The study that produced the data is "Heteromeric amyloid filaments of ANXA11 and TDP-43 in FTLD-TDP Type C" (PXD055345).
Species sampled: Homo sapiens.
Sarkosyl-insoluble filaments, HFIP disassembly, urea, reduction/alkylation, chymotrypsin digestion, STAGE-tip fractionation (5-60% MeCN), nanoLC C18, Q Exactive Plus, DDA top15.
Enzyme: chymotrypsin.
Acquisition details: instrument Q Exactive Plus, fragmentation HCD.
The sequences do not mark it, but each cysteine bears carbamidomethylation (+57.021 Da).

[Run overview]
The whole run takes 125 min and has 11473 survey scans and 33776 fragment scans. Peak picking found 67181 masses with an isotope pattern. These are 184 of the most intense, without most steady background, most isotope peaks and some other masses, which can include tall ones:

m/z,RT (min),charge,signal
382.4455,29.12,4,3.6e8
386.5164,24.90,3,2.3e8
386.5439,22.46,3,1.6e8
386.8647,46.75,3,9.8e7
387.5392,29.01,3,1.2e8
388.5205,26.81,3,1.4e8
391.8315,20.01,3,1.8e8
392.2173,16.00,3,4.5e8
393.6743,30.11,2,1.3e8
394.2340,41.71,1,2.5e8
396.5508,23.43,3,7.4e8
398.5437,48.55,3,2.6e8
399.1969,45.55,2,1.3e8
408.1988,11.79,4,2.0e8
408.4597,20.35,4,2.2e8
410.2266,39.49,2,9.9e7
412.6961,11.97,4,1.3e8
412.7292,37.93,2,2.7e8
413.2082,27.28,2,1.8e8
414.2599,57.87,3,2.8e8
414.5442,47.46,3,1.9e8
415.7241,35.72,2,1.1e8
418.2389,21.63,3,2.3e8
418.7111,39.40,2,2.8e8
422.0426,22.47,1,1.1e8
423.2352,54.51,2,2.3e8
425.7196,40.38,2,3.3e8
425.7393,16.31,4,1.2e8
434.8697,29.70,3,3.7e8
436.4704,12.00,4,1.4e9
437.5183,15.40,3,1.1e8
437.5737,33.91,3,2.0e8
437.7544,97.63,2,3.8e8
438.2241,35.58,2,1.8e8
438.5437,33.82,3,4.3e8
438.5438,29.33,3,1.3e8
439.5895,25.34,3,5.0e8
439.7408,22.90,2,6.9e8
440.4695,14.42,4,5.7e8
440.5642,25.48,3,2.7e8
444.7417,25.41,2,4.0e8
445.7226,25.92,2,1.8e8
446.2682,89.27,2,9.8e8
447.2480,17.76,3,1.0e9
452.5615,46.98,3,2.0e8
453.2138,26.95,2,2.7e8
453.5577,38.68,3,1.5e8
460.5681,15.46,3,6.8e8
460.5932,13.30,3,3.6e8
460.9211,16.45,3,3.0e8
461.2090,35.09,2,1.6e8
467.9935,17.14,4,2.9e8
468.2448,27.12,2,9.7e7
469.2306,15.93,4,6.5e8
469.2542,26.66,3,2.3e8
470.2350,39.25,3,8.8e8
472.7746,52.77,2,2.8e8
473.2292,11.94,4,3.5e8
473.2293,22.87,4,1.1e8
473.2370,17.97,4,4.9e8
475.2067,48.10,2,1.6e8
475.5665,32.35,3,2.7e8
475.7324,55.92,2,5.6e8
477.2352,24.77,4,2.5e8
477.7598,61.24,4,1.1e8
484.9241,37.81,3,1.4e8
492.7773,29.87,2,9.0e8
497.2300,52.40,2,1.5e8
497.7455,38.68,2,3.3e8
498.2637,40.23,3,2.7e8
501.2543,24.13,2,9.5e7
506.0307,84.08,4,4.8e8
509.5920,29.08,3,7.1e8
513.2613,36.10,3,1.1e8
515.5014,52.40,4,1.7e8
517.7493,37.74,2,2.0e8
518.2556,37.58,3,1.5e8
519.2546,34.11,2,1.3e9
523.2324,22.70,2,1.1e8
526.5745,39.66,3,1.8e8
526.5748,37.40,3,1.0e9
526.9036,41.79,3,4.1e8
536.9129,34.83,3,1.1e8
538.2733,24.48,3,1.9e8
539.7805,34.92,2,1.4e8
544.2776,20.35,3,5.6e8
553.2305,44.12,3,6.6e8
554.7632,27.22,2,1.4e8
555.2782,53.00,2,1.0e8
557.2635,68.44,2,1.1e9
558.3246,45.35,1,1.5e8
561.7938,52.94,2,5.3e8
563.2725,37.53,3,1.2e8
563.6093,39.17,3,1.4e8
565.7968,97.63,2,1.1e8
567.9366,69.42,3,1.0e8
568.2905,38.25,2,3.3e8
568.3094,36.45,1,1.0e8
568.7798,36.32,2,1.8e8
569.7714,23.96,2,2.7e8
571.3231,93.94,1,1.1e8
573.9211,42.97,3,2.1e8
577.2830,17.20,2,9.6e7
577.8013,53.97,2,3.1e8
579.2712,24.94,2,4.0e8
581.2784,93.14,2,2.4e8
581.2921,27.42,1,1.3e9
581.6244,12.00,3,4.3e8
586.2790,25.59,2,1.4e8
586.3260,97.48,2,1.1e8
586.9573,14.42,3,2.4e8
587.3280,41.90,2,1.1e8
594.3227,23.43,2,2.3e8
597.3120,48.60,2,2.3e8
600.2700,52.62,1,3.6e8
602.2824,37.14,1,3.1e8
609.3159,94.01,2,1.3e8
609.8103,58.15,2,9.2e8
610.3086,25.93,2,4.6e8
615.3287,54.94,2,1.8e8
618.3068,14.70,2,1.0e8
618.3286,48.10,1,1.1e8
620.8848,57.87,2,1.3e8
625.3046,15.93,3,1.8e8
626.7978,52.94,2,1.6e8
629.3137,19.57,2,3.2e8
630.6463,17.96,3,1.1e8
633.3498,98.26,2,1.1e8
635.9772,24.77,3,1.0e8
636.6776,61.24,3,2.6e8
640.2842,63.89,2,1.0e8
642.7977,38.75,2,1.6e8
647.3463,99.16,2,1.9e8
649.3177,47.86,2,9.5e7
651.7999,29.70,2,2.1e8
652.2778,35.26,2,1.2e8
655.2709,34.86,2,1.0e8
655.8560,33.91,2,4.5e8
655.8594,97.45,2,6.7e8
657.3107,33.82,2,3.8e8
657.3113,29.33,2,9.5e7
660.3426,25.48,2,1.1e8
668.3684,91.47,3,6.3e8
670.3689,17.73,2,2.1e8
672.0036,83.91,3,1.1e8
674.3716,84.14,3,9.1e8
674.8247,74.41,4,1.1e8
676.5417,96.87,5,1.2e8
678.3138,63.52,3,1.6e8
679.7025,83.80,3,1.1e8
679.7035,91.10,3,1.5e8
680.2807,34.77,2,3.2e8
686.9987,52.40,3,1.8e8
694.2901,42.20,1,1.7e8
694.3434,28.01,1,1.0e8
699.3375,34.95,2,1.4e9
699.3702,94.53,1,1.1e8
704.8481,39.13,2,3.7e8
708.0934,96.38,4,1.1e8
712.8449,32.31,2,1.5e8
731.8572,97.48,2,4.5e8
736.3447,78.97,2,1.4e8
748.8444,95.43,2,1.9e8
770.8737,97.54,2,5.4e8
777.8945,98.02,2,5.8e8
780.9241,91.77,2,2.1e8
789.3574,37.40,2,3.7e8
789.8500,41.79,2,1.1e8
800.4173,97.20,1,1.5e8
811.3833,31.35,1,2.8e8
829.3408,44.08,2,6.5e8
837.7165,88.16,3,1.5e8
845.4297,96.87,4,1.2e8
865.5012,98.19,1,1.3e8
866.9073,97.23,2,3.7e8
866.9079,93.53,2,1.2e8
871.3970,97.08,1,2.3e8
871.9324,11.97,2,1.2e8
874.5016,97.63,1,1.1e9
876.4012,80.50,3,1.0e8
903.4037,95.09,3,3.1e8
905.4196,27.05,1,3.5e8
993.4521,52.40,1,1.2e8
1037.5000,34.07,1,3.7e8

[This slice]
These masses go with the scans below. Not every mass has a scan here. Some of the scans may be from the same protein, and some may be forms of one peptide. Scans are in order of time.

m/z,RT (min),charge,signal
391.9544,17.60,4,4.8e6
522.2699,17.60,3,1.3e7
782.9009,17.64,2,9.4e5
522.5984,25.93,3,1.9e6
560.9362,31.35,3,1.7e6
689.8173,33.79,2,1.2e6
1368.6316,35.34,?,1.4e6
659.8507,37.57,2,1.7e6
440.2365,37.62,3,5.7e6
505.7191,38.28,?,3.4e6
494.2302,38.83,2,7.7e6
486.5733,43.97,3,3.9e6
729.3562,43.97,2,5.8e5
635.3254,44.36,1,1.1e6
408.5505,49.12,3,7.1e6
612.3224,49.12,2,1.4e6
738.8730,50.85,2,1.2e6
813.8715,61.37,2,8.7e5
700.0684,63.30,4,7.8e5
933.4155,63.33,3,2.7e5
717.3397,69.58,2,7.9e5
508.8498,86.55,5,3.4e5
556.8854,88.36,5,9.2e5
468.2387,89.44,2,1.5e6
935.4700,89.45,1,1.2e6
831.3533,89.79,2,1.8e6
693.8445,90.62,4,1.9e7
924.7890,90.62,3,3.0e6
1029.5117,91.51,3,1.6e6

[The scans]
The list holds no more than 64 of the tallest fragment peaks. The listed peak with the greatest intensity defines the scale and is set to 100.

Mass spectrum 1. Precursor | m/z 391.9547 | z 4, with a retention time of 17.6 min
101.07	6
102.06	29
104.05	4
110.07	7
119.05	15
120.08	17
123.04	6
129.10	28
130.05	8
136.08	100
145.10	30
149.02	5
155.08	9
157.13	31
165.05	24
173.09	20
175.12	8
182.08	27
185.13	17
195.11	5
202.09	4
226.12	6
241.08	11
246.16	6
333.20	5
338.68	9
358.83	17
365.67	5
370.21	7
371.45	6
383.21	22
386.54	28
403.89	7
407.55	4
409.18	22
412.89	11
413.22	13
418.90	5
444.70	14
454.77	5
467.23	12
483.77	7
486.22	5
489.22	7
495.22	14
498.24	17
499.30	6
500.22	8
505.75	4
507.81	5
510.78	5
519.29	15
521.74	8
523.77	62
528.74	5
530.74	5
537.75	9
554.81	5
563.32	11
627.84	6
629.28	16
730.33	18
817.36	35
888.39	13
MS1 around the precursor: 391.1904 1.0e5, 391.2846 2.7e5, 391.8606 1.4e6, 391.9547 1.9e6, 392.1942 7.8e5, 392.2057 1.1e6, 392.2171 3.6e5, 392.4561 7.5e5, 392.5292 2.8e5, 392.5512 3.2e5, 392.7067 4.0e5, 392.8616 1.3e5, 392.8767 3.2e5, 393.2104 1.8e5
Interpreted peaks: [(182.08, "y1+"), (333.20, "b10+++"), (563.32, "b11++"), (627.84, "b12++"), (418.90, "b12+++"), (226.12, "b3-NH3+"), (454.77, "b9-H2O++"), (554.81, "b11-NH3++"), (101.07, "Imm-Q"), (102.06, "Imm-E"), (136.08, "Imm-Y")]
Top candidate: GGKKENLKAAQEEY (high)
Protein: Fructose-bisphosphate aldolase A (ALDOA, P04075)

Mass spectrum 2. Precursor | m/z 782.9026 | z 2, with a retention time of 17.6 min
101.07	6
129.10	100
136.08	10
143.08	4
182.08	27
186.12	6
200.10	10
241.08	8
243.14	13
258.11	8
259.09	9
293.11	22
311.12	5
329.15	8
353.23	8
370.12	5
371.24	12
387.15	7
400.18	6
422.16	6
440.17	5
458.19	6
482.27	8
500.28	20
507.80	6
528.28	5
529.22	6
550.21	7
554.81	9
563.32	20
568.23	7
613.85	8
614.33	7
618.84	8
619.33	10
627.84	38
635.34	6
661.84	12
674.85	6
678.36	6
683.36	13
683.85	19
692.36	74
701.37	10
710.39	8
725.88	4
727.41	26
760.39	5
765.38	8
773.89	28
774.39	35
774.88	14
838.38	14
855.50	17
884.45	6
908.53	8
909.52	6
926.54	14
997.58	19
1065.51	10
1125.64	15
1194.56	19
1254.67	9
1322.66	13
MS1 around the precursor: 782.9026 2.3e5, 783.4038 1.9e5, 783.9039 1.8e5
Same neutral mass as scan 1, in a different charge state and at about the same time. Recurring here: that scan's b11++, b12++ and y1+.
Interpreted peaks: [(182.08, "y1+"), (311.12, "y2+"), (440.17, "y3+"), (568.23, "y4+"), (838.38, "y7+"), (1065.51, "y9+"), (1194.56, "y10+"), (1322.66, "y11+"), (661.84, "y11++"), (725.88, "y12++"), (243.14, "b3+"), (371.24, "b4+"), (500.28, "b5+"), (614.33, "b6+"), (727.41, "b7+"), (855.50, "b8+"), (926.54, "b9+"), (997.58, "b10+"), (1125.64, "b11+"), (563.32, "b11++"), (1254.67, "b12+"), (627.84, "b12++"), (692.36, "b13++"), (293.11, "y2-H2O+"), (422.16, "y3-H2O+"), (550.21, "y4-H2O+"), (353.23, "b4-H2O+"), (482.27, "b5-H2O+"), (710.39, "b7-NH3+"), (908.53, "b9-H2O+"), (909.52, "b9-NH3+"), (554.81, "b11-NH3++"), (618.84, "b12-H2O++"), (619.33, "b12-NH3++"), (683.36, "b13-H2O++"), (683.85, "b13-NH3++"), (773.89, "precursor-H2O++"), (774.39, "precursor-NH3++"), (143.08, "AA internal"), (186.12, "GK internal"), (200.10, "AQ internal"), (241.08, "EE-H2O internal"), (258.11, "QE internal"), (259.09, "EE internal"), (329.15, "AQE internal"), (387.15, "QEE internal"), (400.18, "AAQE internal"), (458.19, "AQEE internal"), (101.07, "Imm-Q"), (136.08, "Imm-Y")]
Top candidate: GGKKENLKAAQEEY (very high)
Protein: Fructose-bisphosphate aldolase A (ALDOA, P04075)

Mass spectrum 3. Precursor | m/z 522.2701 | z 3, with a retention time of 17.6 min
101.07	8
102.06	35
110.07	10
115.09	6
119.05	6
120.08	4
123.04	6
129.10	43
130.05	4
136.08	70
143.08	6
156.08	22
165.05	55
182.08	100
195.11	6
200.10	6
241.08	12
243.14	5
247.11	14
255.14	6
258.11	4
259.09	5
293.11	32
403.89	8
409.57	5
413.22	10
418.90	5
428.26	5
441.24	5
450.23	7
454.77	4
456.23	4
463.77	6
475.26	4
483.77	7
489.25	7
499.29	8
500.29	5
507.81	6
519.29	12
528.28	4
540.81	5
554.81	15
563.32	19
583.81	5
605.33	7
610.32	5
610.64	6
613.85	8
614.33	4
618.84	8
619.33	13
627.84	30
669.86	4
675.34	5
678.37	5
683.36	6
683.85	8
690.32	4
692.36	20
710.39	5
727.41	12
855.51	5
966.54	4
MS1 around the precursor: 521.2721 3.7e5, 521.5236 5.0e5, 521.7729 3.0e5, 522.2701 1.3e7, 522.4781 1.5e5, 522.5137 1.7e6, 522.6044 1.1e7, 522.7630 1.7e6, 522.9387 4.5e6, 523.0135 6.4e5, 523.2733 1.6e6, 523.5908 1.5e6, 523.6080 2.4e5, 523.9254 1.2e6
Same neutral mass as scan 1, in a different charge state and at about the same time. Recurring here: scan 1's b11++, b12++ and y1+.
Interpreted peaks: [(182.08, "y1+"), (243.14, "b3+"), (500.29, "b5+"), (614.33, "b6+"), (727.41, "b7+"), (855.51, "b8+"), (428.26, "b8++"), (463.77, "b9++"), (499.29, "b10++"), (563.32, "b11++"), (627.84, "b12++"), (692.36, "b13++"), (293.11, "y2-H2O+"), (710.39, "b7-NH3+"), (454.77, "b9-H2O++"), (554.81, "b11-NH3++"), (618.84, "b12-H2O++"), (619.33, "b12-NH3++"), (683.36, "b13-H2O++"), (683.85, "b13-NH3++"), (115.09, "AA-CO internal"), (143.08, "AA internal"), (200.10, "AQ internal"), (241.08, "EE-H2O internal"), (258.11, "QE internal"), (259.09, "EE internal"), (101.07, "Imm-Q"), (102.06, "Imm-E"), (136.08, "Imm-Y")]
Top candidate: GGKKENLKAAQEEY (very high)
Protein: Fructose-bisphosphate aldolase A (ALDOA, P04075)

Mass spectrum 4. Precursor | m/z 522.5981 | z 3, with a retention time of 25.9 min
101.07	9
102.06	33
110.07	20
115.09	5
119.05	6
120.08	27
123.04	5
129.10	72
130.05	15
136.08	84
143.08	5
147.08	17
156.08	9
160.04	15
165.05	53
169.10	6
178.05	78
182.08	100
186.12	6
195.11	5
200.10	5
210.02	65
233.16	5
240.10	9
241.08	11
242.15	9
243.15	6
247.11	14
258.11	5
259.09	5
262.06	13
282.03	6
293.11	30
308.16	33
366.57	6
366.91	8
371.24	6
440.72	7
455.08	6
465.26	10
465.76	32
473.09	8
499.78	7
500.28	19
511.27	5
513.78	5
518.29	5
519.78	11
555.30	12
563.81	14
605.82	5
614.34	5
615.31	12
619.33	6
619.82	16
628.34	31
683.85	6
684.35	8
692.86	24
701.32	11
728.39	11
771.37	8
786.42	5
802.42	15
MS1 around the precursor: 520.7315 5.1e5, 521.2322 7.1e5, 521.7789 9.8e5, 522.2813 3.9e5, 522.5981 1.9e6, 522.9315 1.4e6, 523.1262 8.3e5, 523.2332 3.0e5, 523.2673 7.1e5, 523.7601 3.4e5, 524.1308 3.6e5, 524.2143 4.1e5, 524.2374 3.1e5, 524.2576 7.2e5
Against scan 2, the neutral mass is about 0.98 Da heavier. Recurring here: scan 2's b4+, b5+ and y1+. Shifted by that mass, divided by the ion's charge: scan 2's b6+ to 615.31, b7+ to 728.39, b11++ to 563.81, b12++ to 628.34, b13++ to 692.86.
Interpreted peaks: [(182.08, "y1+"), (371.24, "b4+"), (186.12, "b4++"), (500.28, "b5+"), (615.31, "b6+"), (308.16, "b6++"), (728.39, "b7+"), (499.78, "b10++"), (563.81, "b11++"), (628.34, "b12++"), (692.86, "b13++"), (293.11, "y2-H2O+"), (555.30, "b11-NH3++"), (619.33, "b12-H2O++"), (619.82, "b12-NH3++"), (683.85, "b13-H2O++"), (684.35, "b13-NH3++"), (101.07, "Imm-Q"), (102.06, "Imm-E"), (136.08, "Imm-Y")]
Top candidate: GGKKEN[+0.9840]LKAAQEEY (very high)
Protein: Fructose-bisphosphate aldolase A (ALDOA, P04075)

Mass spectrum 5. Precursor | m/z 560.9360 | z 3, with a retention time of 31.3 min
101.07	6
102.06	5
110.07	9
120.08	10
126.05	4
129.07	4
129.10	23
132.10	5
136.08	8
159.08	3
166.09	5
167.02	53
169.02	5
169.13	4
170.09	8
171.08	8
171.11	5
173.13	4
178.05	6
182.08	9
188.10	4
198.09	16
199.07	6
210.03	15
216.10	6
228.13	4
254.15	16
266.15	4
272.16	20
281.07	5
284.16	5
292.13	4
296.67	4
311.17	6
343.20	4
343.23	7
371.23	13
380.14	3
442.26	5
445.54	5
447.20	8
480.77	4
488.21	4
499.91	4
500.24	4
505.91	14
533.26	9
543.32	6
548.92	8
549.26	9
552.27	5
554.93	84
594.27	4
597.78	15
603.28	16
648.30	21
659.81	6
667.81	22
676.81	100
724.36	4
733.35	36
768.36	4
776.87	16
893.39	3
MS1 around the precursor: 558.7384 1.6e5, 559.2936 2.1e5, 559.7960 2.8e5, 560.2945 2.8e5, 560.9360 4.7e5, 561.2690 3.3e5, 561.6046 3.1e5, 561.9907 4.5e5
Interpreted peaks: [(166.09, "y1+"), (296.67, "y4++"), (533.26, "y8++"), (597.78, "y9++"), (648.30, "y10++"), (676.81, "y11++"), (733.35, "y12++"), (776.87, "y13++"), (216.10, "b2+"), (667.81, "y11-H2O++"), (768.36, "y13-NH3++"), (198.09, "b2-H2O+"), (199.07, "b2-NH3+"), (311.17, "b3-H2O+"), (101.07, "a1+"), (188.10, "a2+"), (554.93, "precursor-H2O+++"), (159.08, "GT internal"), (171.11, "IG internal"), (254.15, "IGT-H2O internal"), (272.16, "IGT internal"), (102.06, "Imm-E"), (120.08, "Imm-F")]
Top candidate: QSIGTENTEENRRF (very high)
Protein: Fructose-bisphosphate aldolase A (ALDOA, P04075)

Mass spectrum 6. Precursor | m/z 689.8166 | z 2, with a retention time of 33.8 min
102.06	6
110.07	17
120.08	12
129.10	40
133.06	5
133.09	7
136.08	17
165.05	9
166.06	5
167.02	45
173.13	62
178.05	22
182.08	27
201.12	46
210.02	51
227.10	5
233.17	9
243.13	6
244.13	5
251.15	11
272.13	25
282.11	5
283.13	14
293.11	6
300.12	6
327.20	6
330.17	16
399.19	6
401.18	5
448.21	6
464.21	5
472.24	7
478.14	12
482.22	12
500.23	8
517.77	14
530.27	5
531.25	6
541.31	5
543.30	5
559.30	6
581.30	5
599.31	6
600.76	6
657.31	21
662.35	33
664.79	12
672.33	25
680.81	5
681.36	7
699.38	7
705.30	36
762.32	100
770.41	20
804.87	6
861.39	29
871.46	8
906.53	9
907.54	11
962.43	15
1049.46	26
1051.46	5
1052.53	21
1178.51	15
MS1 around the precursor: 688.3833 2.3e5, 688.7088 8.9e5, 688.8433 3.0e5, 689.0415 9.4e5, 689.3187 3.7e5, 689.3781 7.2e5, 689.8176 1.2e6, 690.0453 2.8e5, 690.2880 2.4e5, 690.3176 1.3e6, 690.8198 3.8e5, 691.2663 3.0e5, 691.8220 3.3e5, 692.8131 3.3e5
Interpreted peaks: [(448.21, "y4+"), (705.30, "y6+"), (762.32, "y7+"), (861.39, "y8+"), (962.43, "y9+"), (1049.46, "y10+"), (1178.51, "y11+"), (201.12, "b2+"), (330.17, "b3+"), (399.19, "b4-H2O+"), (500.23, "b5-H2O+"), (173.13, "a2+"), (680.81, "precursor-H2O++"), (102.06, "Imm-E")]
Top candidate: SLESTVGPCGERS (very high)
Protein: Regulating synaptic membrane exocytosis protein 4 (RIMS4, Q9H426)

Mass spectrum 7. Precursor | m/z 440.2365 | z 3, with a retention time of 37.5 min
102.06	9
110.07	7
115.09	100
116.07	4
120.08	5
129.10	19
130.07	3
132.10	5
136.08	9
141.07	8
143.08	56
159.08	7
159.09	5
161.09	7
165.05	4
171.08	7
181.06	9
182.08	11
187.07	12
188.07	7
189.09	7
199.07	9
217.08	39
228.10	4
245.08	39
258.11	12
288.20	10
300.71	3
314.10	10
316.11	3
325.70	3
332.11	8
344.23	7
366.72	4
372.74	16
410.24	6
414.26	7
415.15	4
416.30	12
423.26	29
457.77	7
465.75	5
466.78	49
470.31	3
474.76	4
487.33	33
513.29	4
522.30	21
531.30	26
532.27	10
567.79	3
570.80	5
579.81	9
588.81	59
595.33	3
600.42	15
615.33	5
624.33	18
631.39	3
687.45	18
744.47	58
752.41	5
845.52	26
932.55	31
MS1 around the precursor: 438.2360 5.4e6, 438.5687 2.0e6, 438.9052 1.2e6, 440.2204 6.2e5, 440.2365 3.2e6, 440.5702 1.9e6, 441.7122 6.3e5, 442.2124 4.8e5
Interpreted peaks: [(132.10, "y1+"), (288.20, "y2+"), (416.30, "y3+"), (487.33, "y4+"), (600.42, "y5+"), (300.71, "y5++"), (687.45, "y6+"), (344.23, "y6++"), (744.47, "y7+"), (372.74, "y7++"), (845.52, "y8+"), (423.26, "y8++"), (932.55, "y9+"), (466.78, "y9++"), (531.30, "y10++"), (588.81, "y11++"), (624.33, "y12++"), (143.08, "b2+"), (258.11, "b3+"), (470.31, "y4-NH3+"), (414.26, "y8-H2O++"), (457.77, "y9-H2O++"), (522.30, "y10-H2O++"), (579.81, "y11-H2O++"), (615.33, "y12-H2O++"), (115.09, "a2+"), (141.07, "TG-H2O internal"), (159.08, "TG internal"), (161.09, "ST-CO internal"), (171.08, "ST-H2O internal"), (187.07, "AD internal"), (189.09, "ST internal"), (199.07, "ES-H2O internal"), (217.08, "ES internal"), (245.08, "DE internal"), (314.10, "DES-H2O internal"), (316.11, "ADE internal"), (332.11, "DES internal"), (102.06, "Imm-E")]
Top candidate: AADESTGSIAKRL (very high)
Protein: Fructose-bisphosphate aldolase A (ALDOA, P04075)

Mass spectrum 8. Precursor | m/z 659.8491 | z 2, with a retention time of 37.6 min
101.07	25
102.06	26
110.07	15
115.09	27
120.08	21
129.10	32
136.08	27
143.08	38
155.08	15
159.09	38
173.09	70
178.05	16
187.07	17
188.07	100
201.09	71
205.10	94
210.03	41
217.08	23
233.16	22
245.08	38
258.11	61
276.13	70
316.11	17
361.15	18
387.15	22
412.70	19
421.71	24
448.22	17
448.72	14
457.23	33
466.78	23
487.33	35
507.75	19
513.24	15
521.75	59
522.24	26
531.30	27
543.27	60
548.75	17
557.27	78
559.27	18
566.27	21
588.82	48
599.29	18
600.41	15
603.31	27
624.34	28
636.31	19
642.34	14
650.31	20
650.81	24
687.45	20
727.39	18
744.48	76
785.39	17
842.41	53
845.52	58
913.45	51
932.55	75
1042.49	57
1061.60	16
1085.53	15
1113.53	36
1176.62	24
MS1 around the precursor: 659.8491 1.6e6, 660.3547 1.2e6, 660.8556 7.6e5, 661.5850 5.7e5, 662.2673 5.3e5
Same neutral mass as scan 7, at another charge and at about the same time. Recurring here: that scan's y6+, y7+, y8+, y9+, y9++, y10++, y11++ and y12++.
Interpreted peaks: [(487.33, "y4+"), (600.41, "y5+"), (687.45, "y6+"), (744.48, "y7+"), (845.52, "y8+"), (932.55, "y9+"), (466.78, "y9++"), (1061.60, "y10+"), (531.30, "y10++"), (1176.62, "y11+"), (588.82, "y11++"), (624.34, "y12++"), (143.08, "b2+"), (258.11, "b3+"), (387.15, "b4+"), (115.09, "a2+"), (316.11, "ADE internal"), (102.06, "Imm-E")]
Top candidate: AADESTGSIAKRL (very high)
Protein: Fructose-bisphosphate aldolase A (ALDOA, P04075)

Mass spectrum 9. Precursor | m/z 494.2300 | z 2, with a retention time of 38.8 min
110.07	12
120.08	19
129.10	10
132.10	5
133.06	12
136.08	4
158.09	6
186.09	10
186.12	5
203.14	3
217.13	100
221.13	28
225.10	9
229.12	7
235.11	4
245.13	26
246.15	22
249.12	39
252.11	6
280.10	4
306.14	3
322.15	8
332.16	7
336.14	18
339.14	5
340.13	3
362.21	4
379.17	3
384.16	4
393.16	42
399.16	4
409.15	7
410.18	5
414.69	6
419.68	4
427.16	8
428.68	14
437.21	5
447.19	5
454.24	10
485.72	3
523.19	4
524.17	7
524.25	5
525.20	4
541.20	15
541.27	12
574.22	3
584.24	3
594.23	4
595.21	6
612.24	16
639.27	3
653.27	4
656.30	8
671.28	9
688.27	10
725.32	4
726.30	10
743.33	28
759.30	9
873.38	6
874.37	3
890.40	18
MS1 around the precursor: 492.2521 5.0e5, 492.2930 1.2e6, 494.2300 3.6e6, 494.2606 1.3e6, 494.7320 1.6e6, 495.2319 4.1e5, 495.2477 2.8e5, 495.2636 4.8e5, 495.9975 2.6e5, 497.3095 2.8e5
Interpreted peaks: [(132.10, "y1+"), (203.14, "y2+"), (454.24, "y4+"), (541.27, "y5+"), (656.30, "y6+"), (743.33, "y7+"), (890.40, "y8+"), (245.13, "b2+"), (332.16, "b3+"), (447.19, "b4+"), (671.28, "b6+"), (336.14, "b6++"), (393.16, "b7++"), (428.68, "b8++"), (437.21, "y4-NH3+"), (524.25, "y5-NH3+"), (639.27, "y6-NH3+"), (725.32, "y7-H2O+"), (726.30, "y7-NH3+"), (873.38, "y8-NH3+"), (653.27, "b6-H2O+"), (384.16, "b7-H2O++"), (419.68, "b8-H2O++"), (217.13, "a2+"), (485.72, "precursor-NH3++"), (158.09, "NA-CO internal"), (186.09, "NA internal"), (225.10, "SH internal"), (235.11, "FS internal"), (252.11, "HN internal"), (339.14, "SHN internal"), (340.13, "N[+0.9840]SH internal"), (410.18, "SHNA internal"), (427.16, "SN[+0.9840]SH internal"), (110.07, "Imm-H"), (120.08, "Imm-F")]
Top candidate: PFSN[+0.9840]SHNAL (very high)
Protein: Creatine kinase B-type (CKB, P12277)

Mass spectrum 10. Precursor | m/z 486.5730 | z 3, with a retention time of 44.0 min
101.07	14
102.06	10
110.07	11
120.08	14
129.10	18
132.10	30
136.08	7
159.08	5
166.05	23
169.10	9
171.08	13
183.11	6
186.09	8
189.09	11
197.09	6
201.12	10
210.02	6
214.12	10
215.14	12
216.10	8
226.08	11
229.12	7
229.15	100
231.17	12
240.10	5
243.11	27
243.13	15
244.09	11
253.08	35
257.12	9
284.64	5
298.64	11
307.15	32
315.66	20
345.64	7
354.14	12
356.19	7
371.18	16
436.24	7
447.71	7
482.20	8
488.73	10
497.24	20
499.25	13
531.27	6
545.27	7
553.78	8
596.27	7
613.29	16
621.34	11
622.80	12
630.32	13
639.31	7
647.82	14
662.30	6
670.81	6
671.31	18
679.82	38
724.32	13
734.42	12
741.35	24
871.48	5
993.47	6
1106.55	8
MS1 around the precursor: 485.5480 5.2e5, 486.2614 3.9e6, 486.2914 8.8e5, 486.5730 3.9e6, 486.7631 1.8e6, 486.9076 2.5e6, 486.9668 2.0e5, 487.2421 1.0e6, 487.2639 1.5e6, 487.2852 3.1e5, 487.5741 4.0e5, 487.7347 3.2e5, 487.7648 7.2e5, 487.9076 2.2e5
Interpreted peaks: [(166.05, "y1+"), (253.08, "y2+"), (621.34, "y5+"), (734.42, "y6+"), (871.48, "y7+"), (436.24, "y7++"), (622.80, "y10++"), (679.82, "y11++"), (214.12, "b2+"), (993.47, "b8+"), (497.24, "b8++"), (189.09, "y2-CH4SO+"), (647.82, "y11-CH4SO++"), (670.81, "y11-H2O++"), (671.31, "y11-NH3++"), (197.09, "b2-NH3+"), (488.73, "b8-NH3++"), (102.06, "Imm-E"), (110.07, "Imm-H")]
Top candidate: VNEEDHLRVISM[+15.9949] (very high)
Protein: Creatine kinase B-type (CKB, P12277) (or a close relative)

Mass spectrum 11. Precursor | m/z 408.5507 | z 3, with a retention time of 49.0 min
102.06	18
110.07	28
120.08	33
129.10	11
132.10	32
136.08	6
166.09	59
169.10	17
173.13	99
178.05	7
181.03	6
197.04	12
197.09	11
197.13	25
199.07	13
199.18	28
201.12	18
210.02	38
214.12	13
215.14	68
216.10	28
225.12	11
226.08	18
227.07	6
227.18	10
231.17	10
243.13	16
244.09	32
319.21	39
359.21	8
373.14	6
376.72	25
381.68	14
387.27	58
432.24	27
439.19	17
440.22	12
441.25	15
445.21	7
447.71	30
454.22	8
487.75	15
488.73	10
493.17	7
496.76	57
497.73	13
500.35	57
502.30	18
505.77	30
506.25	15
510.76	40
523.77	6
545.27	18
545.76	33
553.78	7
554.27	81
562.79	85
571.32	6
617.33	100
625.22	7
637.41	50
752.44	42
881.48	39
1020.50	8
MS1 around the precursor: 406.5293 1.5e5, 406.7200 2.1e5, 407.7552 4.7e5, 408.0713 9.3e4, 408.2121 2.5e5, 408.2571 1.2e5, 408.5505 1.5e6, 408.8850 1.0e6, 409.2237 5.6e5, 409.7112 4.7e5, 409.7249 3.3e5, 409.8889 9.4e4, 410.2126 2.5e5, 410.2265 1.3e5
Against scan 10, the neutral mass is about 234.07 Da lighter. The peaks in common include scan 10's b2+. Shifted by that mass, divided by the ion's charge: scan 10's y5+ to 387.27 (y3+ here), y6+ to 500.35 (y4+ here), y7+ to 637.41 (y5+ here), y7++ to 319.21 (y5++ here), y10++ to 505.77 (y8++ here).
Interpreted peaks: [(132.10, "y1+"), (231.17, "y2+"), (387.27, "y3+"), (500.35, "y4+"), (637.41, "y5+"), (319.21, "y5++"), (752.44, "y6+"), (376.72, "y6++"), (881.48, "y7+"), (441.25, "y7++"), (505.77, "y8++"), (562.79, "y9++"), (214.12, "b2+"), (432.24, "y7-H2O++"), (496.76, "y8-H2O++"), (553.78, "y9-H2O++"), (554.27, "y9-NH3++"), (197.09, "b2-NH3+"), (488.73, "b8-NH3++"), (216.10, "NE-CO internal"), (226.08, "NE-H2O internal"), (244.09, "NE internal"), (373.14, "NEE internal"), (102.06, "Imm-E"), (110.07, "Imm-H")]
Top candidate: VNEEDHLRVI (very high)
Protein: Creatine kinase B-type (CKB, P12277) (or a close relative)

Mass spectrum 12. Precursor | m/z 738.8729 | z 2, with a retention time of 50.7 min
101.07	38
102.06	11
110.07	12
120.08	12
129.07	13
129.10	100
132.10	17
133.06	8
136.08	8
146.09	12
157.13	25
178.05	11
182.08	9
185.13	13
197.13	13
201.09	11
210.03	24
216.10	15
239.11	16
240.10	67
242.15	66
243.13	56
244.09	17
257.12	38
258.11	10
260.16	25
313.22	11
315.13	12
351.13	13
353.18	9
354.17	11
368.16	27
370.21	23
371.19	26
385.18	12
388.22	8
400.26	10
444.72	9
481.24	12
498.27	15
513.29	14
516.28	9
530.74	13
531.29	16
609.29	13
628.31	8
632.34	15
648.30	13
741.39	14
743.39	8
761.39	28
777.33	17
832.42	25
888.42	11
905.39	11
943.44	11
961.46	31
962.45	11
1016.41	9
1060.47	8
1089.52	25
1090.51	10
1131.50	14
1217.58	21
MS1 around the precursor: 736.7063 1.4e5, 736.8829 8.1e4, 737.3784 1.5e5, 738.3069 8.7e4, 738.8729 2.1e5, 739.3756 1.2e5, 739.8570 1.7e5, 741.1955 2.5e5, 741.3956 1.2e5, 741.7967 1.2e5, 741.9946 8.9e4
Interpreted peaks: [(132.10, "y1+"), (260.16, "y2+"), (388.22, "y3+"), (516.28, "y4+"), (185.13, "b2+"), (313.22, "b3+"), (400.26, "b4+"), (531.29, "b5+"), (632.34, "b6+"), (761.39, "b7+"), (832.42, "b8+"), (961.46, "b9+"), (481.24, "b9++"), (1089.52, "b10+"), (1217.58, "b11+"), (609.29, "b11++"), (242.15, "y2-H2O+"), (243.13, "y2-NH3+"), (370.21, "y3-H2O+"), (371.19, "y3-NH3+"), (498.27, "y4-H2O+"), (1060.47, "y9-NH3+"), (513.29, "b5-H2O+"), (157.13, "a2+"), (101.07, "Imm-Q"), (102.06, "Imm-E")]
Top candidate: ALKSMTEAEQQQL (very high)
Protein: Creatine kinase B-type (CKB, P12277)

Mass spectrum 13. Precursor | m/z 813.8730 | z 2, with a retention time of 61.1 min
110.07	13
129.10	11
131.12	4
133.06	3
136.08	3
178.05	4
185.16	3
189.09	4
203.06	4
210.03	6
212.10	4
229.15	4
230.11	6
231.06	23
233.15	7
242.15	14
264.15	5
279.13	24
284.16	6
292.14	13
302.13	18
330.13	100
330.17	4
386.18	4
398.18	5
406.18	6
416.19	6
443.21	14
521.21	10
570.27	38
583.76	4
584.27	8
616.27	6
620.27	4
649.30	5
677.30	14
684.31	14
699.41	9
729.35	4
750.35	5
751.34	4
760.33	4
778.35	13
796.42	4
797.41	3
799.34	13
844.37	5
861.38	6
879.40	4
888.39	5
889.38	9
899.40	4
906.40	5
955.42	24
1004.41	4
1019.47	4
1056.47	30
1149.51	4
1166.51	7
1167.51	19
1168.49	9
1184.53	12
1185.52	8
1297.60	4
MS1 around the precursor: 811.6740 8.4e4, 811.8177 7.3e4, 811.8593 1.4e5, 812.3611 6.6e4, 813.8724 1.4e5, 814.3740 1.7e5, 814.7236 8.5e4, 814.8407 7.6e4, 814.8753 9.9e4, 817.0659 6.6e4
Interpreted peaks: [(279.13, "y2+"), (416.19, "y3+"), (570.27, "y5+"), (684.31, "y6+"), (799.34, "y7+"), (955.42, "y9+"), (1056.47, "y10+"), (1184.53, "y11+"), (1297.60, "y12+"), (649.30, "y12++"), (231.06, "b2+"), (330.13, "b3+"), (443.21, "b4+"), (398.18, "y3-H2O+"), (1166.51, "y11-H2O+"), (1167.51, "y11-NH3+"), (583.76, "y11-H2O++"), (203.06, "a2+"), (302.13, "a3+"), (212.10, "NP internal"), (230.11, "QT internal"), (242.15, "IQ internal"), (292.14, "PGH internal"), (406.18, "NPGH internal"), (110.07, "Imm-H"), (136.08, "Imm-Y")]
Top candidate: DDVIQTGVDNPGHPY (very high)
Protein: Creatine kinase B-type (CKB, P12277)

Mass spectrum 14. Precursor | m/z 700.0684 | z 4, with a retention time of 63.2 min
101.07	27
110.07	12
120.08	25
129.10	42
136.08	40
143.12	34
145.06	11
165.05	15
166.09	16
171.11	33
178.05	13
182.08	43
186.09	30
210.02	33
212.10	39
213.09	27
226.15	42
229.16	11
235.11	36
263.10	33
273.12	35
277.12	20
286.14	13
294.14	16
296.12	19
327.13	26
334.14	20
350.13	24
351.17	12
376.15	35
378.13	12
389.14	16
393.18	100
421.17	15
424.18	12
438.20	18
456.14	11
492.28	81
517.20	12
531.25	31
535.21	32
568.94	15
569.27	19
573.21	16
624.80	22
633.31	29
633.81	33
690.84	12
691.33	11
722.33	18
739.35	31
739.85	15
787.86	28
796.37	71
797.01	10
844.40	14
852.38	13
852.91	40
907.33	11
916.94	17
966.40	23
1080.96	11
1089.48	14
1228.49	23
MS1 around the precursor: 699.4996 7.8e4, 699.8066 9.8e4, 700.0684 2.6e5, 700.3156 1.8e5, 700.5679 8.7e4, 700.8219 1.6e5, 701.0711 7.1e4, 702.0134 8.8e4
Interpreted peaks: [(182.08, "y1+"), (296.12, "y2+"), (393.18, "y3+"), (226.15, "b2+"), (633.31, "b11++"), (739.35, "b13++"), (796.37, "b14++"), (531.25, "b14+++"), (852.91, "b15++"), (568.94, "b15+++"), (916.94, "b16++"), (376.15, "y3-NH3+"), (624.80, "b11-NH3++"), (787.86, "b14-NH3++"), (844.40, "b15-NH3++"), (327.13, "NPD internal"), (101.07, "Imm-Q"), (110.07, "Imm-H"), (136.08, "Imm-Y"), (569.27, "b15+++ isotope"), (633.81, "b11++ isotope")]
Top candidate: KPSDEHKTDLNPDNLQGGDDLDPNY (high)
Protein: Creatine kinase B-type (CKB, P12277)

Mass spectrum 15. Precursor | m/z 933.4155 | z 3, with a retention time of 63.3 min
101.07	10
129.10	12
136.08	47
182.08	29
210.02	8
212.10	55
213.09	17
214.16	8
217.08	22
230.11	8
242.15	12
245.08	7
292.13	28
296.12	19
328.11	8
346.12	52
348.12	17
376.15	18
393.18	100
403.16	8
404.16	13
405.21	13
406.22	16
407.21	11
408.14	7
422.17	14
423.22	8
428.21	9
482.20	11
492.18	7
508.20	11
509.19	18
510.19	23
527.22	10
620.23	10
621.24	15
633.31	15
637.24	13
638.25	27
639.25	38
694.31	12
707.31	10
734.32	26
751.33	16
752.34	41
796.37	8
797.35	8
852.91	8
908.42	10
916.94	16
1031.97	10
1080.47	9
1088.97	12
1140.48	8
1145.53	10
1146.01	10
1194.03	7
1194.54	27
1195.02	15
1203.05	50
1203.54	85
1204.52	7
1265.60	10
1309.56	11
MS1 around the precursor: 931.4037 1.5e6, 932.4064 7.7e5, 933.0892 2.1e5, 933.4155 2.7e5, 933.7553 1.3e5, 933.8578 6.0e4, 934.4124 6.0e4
Interpreted peaks: [(182.08, "y1+"), (296.12, "y2+"), (393.18, "y3+"), (508.20, "y4+"), (428.21, "b4+"), (694.31, "b6+"), (1265.60, "b11+"), (633.31, "b11++"), (796.37, "b14++"), (852.91, "b15++"), (916.94, "b16++"), (1088.97, "b20++"), (1145.53, "b21++"), (1203.05, "b22++"), (376.15, "y3-NH3+"), (908.42, "b16-NH3++"), (1080.47, "b20-NH3++"), (1194.03, "b22-H2O++"), (1194.54, "b22-NH3++"), (101.07, "Imm-Q"), (136.08, "Imm-Y"), (1203.54, "b22++ isotope")]
Top candidate: KPSDEHKTDLNPDNLQGGDDLDPNY at M+1 (very low); alternatively KPSDEHKTDLNPDNLQ[+0.9840]GGDDLDPNY (very low)
The 1 Da shift has two readings: isotope or deamidation.
Protein: Creatine kinase B-type (CKB, P12277), if the peptide is right

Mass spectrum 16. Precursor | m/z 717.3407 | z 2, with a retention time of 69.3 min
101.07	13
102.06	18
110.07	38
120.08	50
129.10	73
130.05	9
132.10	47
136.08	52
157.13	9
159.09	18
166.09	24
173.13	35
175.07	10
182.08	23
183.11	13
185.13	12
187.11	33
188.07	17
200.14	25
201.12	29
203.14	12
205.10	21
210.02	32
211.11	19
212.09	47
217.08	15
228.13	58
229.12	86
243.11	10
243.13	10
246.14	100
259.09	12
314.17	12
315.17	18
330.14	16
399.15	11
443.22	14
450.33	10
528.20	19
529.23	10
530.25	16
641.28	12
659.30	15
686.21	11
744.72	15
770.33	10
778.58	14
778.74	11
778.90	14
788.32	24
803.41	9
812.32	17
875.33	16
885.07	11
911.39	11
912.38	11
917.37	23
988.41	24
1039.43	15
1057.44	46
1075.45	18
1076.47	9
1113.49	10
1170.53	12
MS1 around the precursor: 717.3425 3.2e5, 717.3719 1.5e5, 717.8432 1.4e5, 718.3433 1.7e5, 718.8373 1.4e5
Interpreted peaks: [(132.10, "y1+"), (246.14, "y2+"), (201.12, "b2+"), (315.17, "b4+"), (443.22, "b5+"), (530.25, "b6+"), (659.30, "b7+"), (917.37, "b9+"), (988.41, "b10+"), (1075.45, "b11+"), (228.13, "y2-H2O+"), (229.12, "y2-NH3+"), (183.11, "b2-H2O+"), (641.28, "b7-H2O+"), (770.33, "b8-H2O+"), (1057.44, "b11-H2O+"), (1170.53, "b12-H2O+"), (173.13, "a2+"), (330.14, "SGGQ internal"), (101.07, "Imm-Q"), (102.06, "Imm-E")]
Top candidate: LSGGQSEEEASINL (very high)
Protein: Fructose-bisphosphate aldolase A (ALDOA, P04075)

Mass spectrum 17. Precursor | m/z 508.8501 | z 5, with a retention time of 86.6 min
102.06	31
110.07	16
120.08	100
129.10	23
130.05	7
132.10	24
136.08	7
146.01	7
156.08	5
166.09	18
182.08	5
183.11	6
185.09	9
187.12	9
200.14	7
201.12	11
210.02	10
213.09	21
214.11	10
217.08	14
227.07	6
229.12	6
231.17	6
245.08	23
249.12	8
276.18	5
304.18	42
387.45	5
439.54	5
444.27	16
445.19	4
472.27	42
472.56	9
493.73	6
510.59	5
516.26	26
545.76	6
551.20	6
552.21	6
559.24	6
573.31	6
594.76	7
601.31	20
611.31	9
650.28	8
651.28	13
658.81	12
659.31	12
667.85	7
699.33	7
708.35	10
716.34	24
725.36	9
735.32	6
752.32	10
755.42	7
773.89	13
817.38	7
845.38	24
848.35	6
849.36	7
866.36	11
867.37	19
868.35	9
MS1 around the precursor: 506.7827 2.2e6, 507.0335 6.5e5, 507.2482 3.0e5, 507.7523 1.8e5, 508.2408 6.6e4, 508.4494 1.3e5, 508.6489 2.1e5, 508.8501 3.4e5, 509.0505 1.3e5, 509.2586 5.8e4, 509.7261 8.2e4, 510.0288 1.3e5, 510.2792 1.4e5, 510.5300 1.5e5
Interpreted peaks: [(132.10, "y1+"), (231.17, "y2+"), (611.31, "y11++"), (667.85, "y12++"), (773.89, "y14++"), (516.26, "y14+++"), (304.18, "b2+"), (201.12, "b3++"), (472.27, "b4+"), (601.31, "b5+"), (716.34, "b6+"), (845.38, "b7+"), (659.31, "b11++"), (276.18, "a2+"), (444.27, "a4+"), (573.31, "a5+"), (817.38, "a7+"), (185.09, "PD-CO internal"), (200.14, "AK internal"), (213.09, "PD internal"), (217.08, "ED-CO internal"), (227.07, "ED-H2O internal"), (229.12, "DL internal"), (245.08, "ED internal"), (102.06, "Imm-E"), (110.07, "Imm-H"), (120.08, "Imm-F")]
Top candidate: RFPAEDEFPDLSAHNNHMAKVL at M+2 (very high)
Protein: Creatine kinase B-type (CKB, P12277)

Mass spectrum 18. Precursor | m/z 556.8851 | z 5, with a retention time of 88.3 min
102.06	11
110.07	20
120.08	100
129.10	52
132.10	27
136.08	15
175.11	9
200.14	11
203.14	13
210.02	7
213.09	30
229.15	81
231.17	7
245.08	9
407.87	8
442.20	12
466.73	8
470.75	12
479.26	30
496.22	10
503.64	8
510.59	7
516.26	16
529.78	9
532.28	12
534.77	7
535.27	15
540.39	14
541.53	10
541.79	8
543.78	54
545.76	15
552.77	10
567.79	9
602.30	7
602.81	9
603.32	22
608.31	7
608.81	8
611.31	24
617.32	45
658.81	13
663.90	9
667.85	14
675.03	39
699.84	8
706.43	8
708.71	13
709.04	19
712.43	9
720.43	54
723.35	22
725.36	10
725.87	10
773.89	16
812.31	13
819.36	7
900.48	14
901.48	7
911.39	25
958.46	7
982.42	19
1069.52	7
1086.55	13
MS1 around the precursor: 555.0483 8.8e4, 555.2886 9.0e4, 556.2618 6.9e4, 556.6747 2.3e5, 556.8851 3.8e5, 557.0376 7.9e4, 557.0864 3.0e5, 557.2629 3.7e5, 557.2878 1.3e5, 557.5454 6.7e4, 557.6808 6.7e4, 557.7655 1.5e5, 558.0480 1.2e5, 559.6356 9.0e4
Interpreted peaks: [(132.10, "y1+"), (231.17, "y2+"), (532.28, "y9++"), (567.79, "y10++"), (611.31, "y11++"), (407.87, "y11+++"), (667.85, "y12++"), (725.36, "y13++"), (773.89, "y14++"), (516.26, "y14+++"), (479.26, "b8++"), (1086.55, "b9+"), (543.78, "b9++"), (617.32, "b10++"), (723.35, "b12++"), (602.30, "y11-H2O++"), (470.75, "b8-NH3++"), (534.77, "b9-H2O++"), (535.27, "b9-NH3++"), (200.14, "AK internal"), (213.09, "PD internal"), (245.08, "ED internal"), (102.06, "Imm-E"), (110.07, "Imm-H"), (120.08, "Imm-F"), (602.81, "y11-H2O++ isotope"), (725.87, "y13++ isotope")]
Top candidate: KLRFPAEDEFPDLSAHNNHMAKVL at M+1 (high)
Protein: Creatine kinase B-type (CKB, P12277)

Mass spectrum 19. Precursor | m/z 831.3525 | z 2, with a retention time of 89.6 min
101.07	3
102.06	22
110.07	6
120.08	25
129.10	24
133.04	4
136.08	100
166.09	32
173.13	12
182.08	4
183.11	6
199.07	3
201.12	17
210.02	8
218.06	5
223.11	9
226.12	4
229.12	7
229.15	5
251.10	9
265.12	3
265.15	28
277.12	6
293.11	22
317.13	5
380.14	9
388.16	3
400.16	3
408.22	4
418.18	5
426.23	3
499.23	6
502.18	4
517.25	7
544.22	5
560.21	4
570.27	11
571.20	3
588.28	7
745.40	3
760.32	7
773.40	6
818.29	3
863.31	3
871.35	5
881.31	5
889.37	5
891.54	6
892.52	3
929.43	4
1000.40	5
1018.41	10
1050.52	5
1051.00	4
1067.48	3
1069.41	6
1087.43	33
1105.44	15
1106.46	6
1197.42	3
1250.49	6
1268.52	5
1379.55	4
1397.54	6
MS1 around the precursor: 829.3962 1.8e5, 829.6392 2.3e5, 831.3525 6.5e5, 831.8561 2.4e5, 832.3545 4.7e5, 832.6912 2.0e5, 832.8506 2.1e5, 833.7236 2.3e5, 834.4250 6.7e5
Interpreted peaks: [(166.09, "y1+"), (265.15, "y2+"), (201.12, "b2+"), (418.18, "b4+"), (517.25, "b5+"), (588.28, "b6+"), (760.32, "b8+"), (889.37, "b9+"), (1018.41, "b10+"), (1105.44, "b11+"), (1268.52, "b12+"), (1397.54, "b13+"), (183.11, "b2-H2O+"), (400.16, "b4-H2O+"), (499.23, "b5-H2O+"), (570.27, "b6-H2O+"), (871.35, "b9-H2O+"), (1000.40, "b10-H2O+"), (1087.43, "b11-H2O+"), (1250.49, "b12-H2O+"), (1379.55, "b13-H2O+"), (173.13, "a2+"), (218.06, "GC internal"), (223.11, "SY-CO internal"), (229.12, "EV internal"), (251.10, "SY internal"), (265.12, "YE-CO internal"), (293.11, "YE internal"), (317.13, "VGC internal"), (380.14, "ESY internal"), (388.16, "GCVA internal"), (102.06, "Imm-E"), (120.08, "Imm-F"), (133.04, "Imm-C(cam)"), (136.08, "Imm-Y")]
Top candidate: TVGCVAGDEESYEVF (very high)
Protein: Creatine kinase B-type (CKB, P12277) (or a close relative)

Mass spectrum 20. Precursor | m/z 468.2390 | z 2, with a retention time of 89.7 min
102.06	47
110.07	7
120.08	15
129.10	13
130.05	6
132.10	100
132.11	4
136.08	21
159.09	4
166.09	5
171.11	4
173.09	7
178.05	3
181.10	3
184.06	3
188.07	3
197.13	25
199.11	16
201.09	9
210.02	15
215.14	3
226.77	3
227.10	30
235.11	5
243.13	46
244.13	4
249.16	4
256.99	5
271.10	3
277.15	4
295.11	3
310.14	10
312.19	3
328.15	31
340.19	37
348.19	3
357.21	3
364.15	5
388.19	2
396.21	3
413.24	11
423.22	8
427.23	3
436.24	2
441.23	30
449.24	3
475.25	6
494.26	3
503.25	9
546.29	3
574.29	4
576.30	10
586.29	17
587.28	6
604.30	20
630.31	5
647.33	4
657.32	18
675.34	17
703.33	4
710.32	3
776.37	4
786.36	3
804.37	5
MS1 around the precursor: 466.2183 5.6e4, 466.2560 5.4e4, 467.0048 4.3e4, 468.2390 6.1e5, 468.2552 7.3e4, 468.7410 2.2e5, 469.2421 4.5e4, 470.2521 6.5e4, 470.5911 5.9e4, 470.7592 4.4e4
Interpreted peaks: [(132.10, "y1+"), (199.11, "b2+"), (328.15, "b3+"), (441.23, "b4+"), (604.30, "b5+"), (675.34, "b6+"), (243.13, "y2-H2O+"), (181.10, "b2-H2O+"), (310.14, "b3-H2O+"), (423.22, "b4-H2O+"), (586.29, "b5-H2O+"), (657.32, "b6-H2O+"), (786.36, "b7-H2O+"), (171.11, "a2+"), (413.24, "a4+"), (576.30, "a5+"), (647.33, "a6+"), (173.09, "AE-CO internal"), (201.09, "AE internal"), (227.10, "PE internal"), (235.11, "YA internal"), (249.16, "LY-CO internal"), (277.15, "LY internal"), (340.19, "PEL internal"), (348.19, "LYA internal"), (364.15, "YAE internal"), (503.25, "PELY internal"), (574.29, "PELYA internal"), (703.33, "PELYAE internal"), (102.06, "Imm-E"), (136.08, "Imm-Y")]
Top candidate: TPELYAEL (very high)
Protein: Creatine kinase B-type (CKB, P12277)

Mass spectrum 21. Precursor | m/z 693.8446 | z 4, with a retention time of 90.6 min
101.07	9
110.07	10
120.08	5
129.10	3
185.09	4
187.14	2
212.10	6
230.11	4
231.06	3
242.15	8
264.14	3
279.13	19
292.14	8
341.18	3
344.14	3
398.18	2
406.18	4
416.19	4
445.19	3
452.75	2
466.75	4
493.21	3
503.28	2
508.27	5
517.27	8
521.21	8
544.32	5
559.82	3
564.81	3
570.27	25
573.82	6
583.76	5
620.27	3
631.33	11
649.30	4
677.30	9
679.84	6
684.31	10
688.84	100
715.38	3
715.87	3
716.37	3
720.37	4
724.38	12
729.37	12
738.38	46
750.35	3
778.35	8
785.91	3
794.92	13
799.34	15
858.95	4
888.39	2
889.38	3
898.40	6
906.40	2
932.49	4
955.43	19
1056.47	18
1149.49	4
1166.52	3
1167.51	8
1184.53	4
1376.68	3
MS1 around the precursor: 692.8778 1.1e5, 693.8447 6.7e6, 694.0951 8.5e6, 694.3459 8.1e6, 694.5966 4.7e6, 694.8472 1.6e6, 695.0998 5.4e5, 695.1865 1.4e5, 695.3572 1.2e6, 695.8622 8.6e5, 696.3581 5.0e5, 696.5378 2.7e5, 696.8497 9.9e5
Compared with scan 13, this peptide measures about 1145.62 Da heavier. Shared peaks include that scan's y3+, y5+, y6+, y7+, y9+, y10+, y11+ and y12++. Moved by the same mass: that scan's b2+ to 1376.68 (b13+ here).
Interpreted peaks: [(279.13, "y2+"), (416.19, "y3+"), (570.27, "y5+"), (684.31, "y6+"), (799.34, "y7+"), (898.40, "y8+"), (955.43, "y9+"), (1056.47, "y10+"), (1184.53, "y11+"), (649.30, "y12++"), (544.32, "b5+"), (932.49, "b9+"), (466.75, "b9++"), (517.27, "b10++"), (573.82, "b11++"), (631.33, "b12++"), (1376.68, "b13+"), (688.84, "b13++"), (738.38, "b14++"), (794.92, "b15++"), (858.95, "b16++"), (398.18, "y3-H2O+"), (1166.52, "y11-H2O+"), (1167.51, "y11-NH3+"), (583.76, "y11-H2O++"), (508.27, "b10-H2O++"), (564.81, "b11-H2O++"), (679.84, "b13-H2O++"), (729.37, "b14-H2O++"), (785.91, "b15-H2O++"), (185.09, "PS internal"), (212.10, "NP internal"), (230.11, "QT internal"), (231.06, "DD internal"), (242.15, "IQ internal"), (292.14, "PGH internal"), (344.14, "LDD internal"), (406.18, "NPGH internal"), (445.19, "TLDD internal"), (101.07, "Imm-Q"), (110.07, "Imm-H"), (120.08, "Imm-F")]
Top candidate: RAKSTPSGFTLDDVIQTGVDNPGHPY (very high)
Protein: Creatine kinase B-type (CKB, P12277)

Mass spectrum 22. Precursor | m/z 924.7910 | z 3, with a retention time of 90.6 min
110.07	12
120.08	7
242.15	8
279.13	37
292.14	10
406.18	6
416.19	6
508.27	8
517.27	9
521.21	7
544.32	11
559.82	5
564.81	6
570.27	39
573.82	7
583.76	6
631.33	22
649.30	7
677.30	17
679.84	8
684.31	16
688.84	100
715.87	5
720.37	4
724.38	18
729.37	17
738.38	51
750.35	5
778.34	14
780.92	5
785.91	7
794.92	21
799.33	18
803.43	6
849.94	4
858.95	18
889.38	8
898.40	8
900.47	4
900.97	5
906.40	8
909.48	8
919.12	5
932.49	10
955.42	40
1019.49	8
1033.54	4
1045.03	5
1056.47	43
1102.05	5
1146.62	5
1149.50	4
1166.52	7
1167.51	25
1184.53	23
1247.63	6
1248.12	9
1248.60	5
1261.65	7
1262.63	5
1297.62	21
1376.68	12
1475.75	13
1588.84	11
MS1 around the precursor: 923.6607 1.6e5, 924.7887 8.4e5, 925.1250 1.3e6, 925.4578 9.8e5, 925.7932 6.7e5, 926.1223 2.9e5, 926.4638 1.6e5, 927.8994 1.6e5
Same neutral mass as scan 21, at another charge and at about the same time. Shared peaks include that scan's y3+, y5+, y6+, y7+, y8+, y9+, y10+ and y11+.
Interpreted peaks: [(279.13, "y2+"), (416.19, "y3+"), (570.27, "y5+"), (684.31, "y6+"), (799.33, "y7+"), (898.40, "y8+"), (955.42, "y9+"), (1056.47, "y10+"), (1184.53, "y11+"), (1297.62, "y12+"), (544.32, "b5+"), (932.49, "b9+"), (1033.54, "b10+"), (517.27, "b10++"), (1146.62, "b11+"), (573.82, "b11++"), (1261.65, "b12+"), (631.33, "b12++"), (1376.68, "b13+"), (688.84, "b13++"), (1475.75, "b14+"), (738.38, "b14++"), (1588.84, "b15+"), (794.92, "b15++"), (858.95, "b16++"), (909.48, "b17++"), (1045.03, "b20++"), (1102.05, "b21++"), (1247.63, "b24++"), (1166.52, "y11-H2O+"), (1167.51, "y11-NH3+"), (583.76, "y11-H2O++"), (508.27, "b10-H2O++"), (564.81, "b11-H2O++"), (679.84, "b13-H2O++"), (729.37, "b14-H2O++"), (785.91, "b15-H2O++"), (849.94, "b16-H2O++"), (900.47, "b17-H2O++"), (919.12, "precursor-NH3+++"), (242.15, "IQ internal"), (292.14, "PGH internal"), (406.18, "NPGH internal"), (110.07, "Imm-H"), (120.08, "Imm-F"), (900.97, "b17-H2O++ isotope"), (1248.12, "b24++ isotope")]
Top candidate: RAKSTPSGFTLDDVIQTGVDNPGHPY (very high)
Protein: Creatine kinase B-type (CKB, P12277)

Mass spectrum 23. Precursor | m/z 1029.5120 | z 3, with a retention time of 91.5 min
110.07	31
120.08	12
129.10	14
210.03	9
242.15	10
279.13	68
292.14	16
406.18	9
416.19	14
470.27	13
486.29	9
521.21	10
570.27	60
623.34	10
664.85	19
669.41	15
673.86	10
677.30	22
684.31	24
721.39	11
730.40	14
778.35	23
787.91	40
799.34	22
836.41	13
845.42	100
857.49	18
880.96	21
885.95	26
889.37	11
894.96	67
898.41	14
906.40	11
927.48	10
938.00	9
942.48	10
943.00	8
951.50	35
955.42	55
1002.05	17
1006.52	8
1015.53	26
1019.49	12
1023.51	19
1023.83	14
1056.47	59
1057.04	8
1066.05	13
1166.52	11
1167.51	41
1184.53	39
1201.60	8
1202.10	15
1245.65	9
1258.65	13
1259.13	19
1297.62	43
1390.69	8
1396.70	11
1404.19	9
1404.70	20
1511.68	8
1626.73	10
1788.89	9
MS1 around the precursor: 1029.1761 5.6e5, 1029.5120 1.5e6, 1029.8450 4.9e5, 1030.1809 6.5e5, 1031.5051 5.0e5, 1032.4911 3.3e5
Interpreted peaks: [(279.13, "y2+"), (416.19, "y3+"), (570.27, "y5+"), (684.31, "y6+"), (799.34, "y7+"), (898.41, "y8+"), (955.42, "y9+"), (1056.47, "y10+"), (1184.53, "y11+"), (1297.62, "y12+"), (1396.70, "y13+"), (1626.73, "y15+"), (470.27, "b4+"), (669.41, "b6+"), (857.49, "b8+"), (1245.65, "b12+"), (623.34, "b12++"), (673.86, "b13++"), (730.40, "b14++"), (787.91, "b15++"), (845.42, "b16++"), (1788.89, "b17+"), (894.96, "b17++"), (951.50, "b18++"), (1015.53, "b19++"), (1066.05, "b20++"), (1201.60, "b23++"), (1258.65, "b24++"), (1404.19, "b27++"), (1166.52, "y11-H2O+"), (1167.51, "y11-NH3+"), (664.85, "b13-H2O++"), (721.39, "b14-H2O++"), (836.41, "b16-H2O++"), (885.95, "b17-H2O++"), (943.00, "b18-NH3++"), (1006.52, "b19-H2O++"), (1057.04, "b20-H2O++"), (1023.51, "precursor-NH3+++"), (242.15, "IQ internal"), (292.14, "PGH internal"), (406.18, "NPGH internal"), (110.07, "Imm-H"), (120.08, "Imm-F"), (1202.10, "b23++ isotope"), (1404.70, "b27++ isotope")]
Top candidate: AELRAKSTPSGFTLDDVIQTGVDNPGHPY at M+1 (very high)
Protein: Creatine kinase B-type (CKB, P12277)

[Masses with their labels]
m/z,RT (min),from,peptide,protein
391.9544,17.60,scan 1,GGKKENLKAAQEEY,ALDOA
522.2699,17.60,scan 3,GGKKENLKAAQEEY,ALDOA
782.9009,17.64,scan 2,GGKKENLKAAQEEY,ALDOA
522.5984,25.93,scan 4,GGKKEN[+0.9840]LKAAQEEY,ALDOA
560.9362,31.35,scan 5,QSIGTENTEENRRF,ALDOA
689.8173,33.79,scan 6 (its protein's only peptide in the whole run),SLESTVGPCGERS,RIMS4 (rests on one peptide)
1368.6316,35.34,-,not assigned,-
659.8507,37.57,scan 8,AADESTGSIAKRL,ALDOA
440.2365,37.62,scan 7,AADESTGSIAKRL,ALDOA
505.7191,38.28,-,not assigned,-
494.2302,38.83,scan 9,PFSN[+0.9840]SHNAL,CKB
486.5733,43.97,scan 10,VNEEDHLRVISM[+15.9949],CKB (or a close relative)
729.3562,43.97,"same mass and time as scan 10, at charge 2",VNEEDHLRVISM[+15.9949],CKB (or a close relative)
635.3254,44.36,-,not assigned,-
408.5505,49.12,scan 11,VNEEDHLRVI,CKB (or a close relative)
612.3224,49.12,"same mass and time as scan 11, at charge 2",VNEEDHLRVI,CKB (or a close relative)
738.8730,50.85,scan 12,ALKSMTEAEQQQL,CKB
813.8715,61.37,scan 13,DDVIQTGVDNPGHPY,CKB
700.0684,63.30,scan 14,KPSDEHKTDLNPDNLQGGDDLDPNY,CKB
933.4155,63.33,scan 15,KPSDEHKTDLNPDNLQGGDDLDPNY at M+1 (only a guess),"CKB, if the peptide is right"
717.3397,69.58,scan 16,LSGGQSEEEASINL,ALDOA
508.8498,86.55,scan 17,RFPAEDEFPDLSAHNNHMAKVL at M+2,CKB
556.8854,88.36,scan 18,KLRFPAEDEFPDLSAHNNHMAKVL at M+1,CKB
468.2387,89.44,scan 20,TPELYAEL,CKB
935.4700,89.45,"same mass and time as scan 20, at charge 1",TPELYAEL,CKB
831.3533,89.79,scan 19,TVGCVAGDEESYEVF,CKB (or a close relative)
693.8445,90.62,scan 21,RAKSTPSGFTLDDVIQTGVDNPGHPY,CKB
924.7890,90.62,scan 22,RAKSTPSGFTLDDVIQTGVDNPGHPY,CKB
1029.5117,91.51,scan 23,AELRAKSTPSGFTLDDVIQTGVDNPGHPY at M+1,CKB

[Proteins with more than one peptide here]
- Scans 1, 2, 3, 4, 5, 7, 8 and 16: 4 peptides of Fructose-bisphosphate aldolase A (ALDOA, P04075). These scans cover residues 32-58, 271-284 and 315-328 of its 364 residues.
- Scans 9, 10, 11, 12, 13, 14, 17, 18, 19, 20, 21, 22 and 23: 12 peptides of Creatine kinase B-type (CKB, P12277). These scans cover residues 2-68, 71-85, 101-125, 175-187 and 229-240 of its 381 residues. 3 of the peptides could also come from a close relative. Scan 15 may belong here too.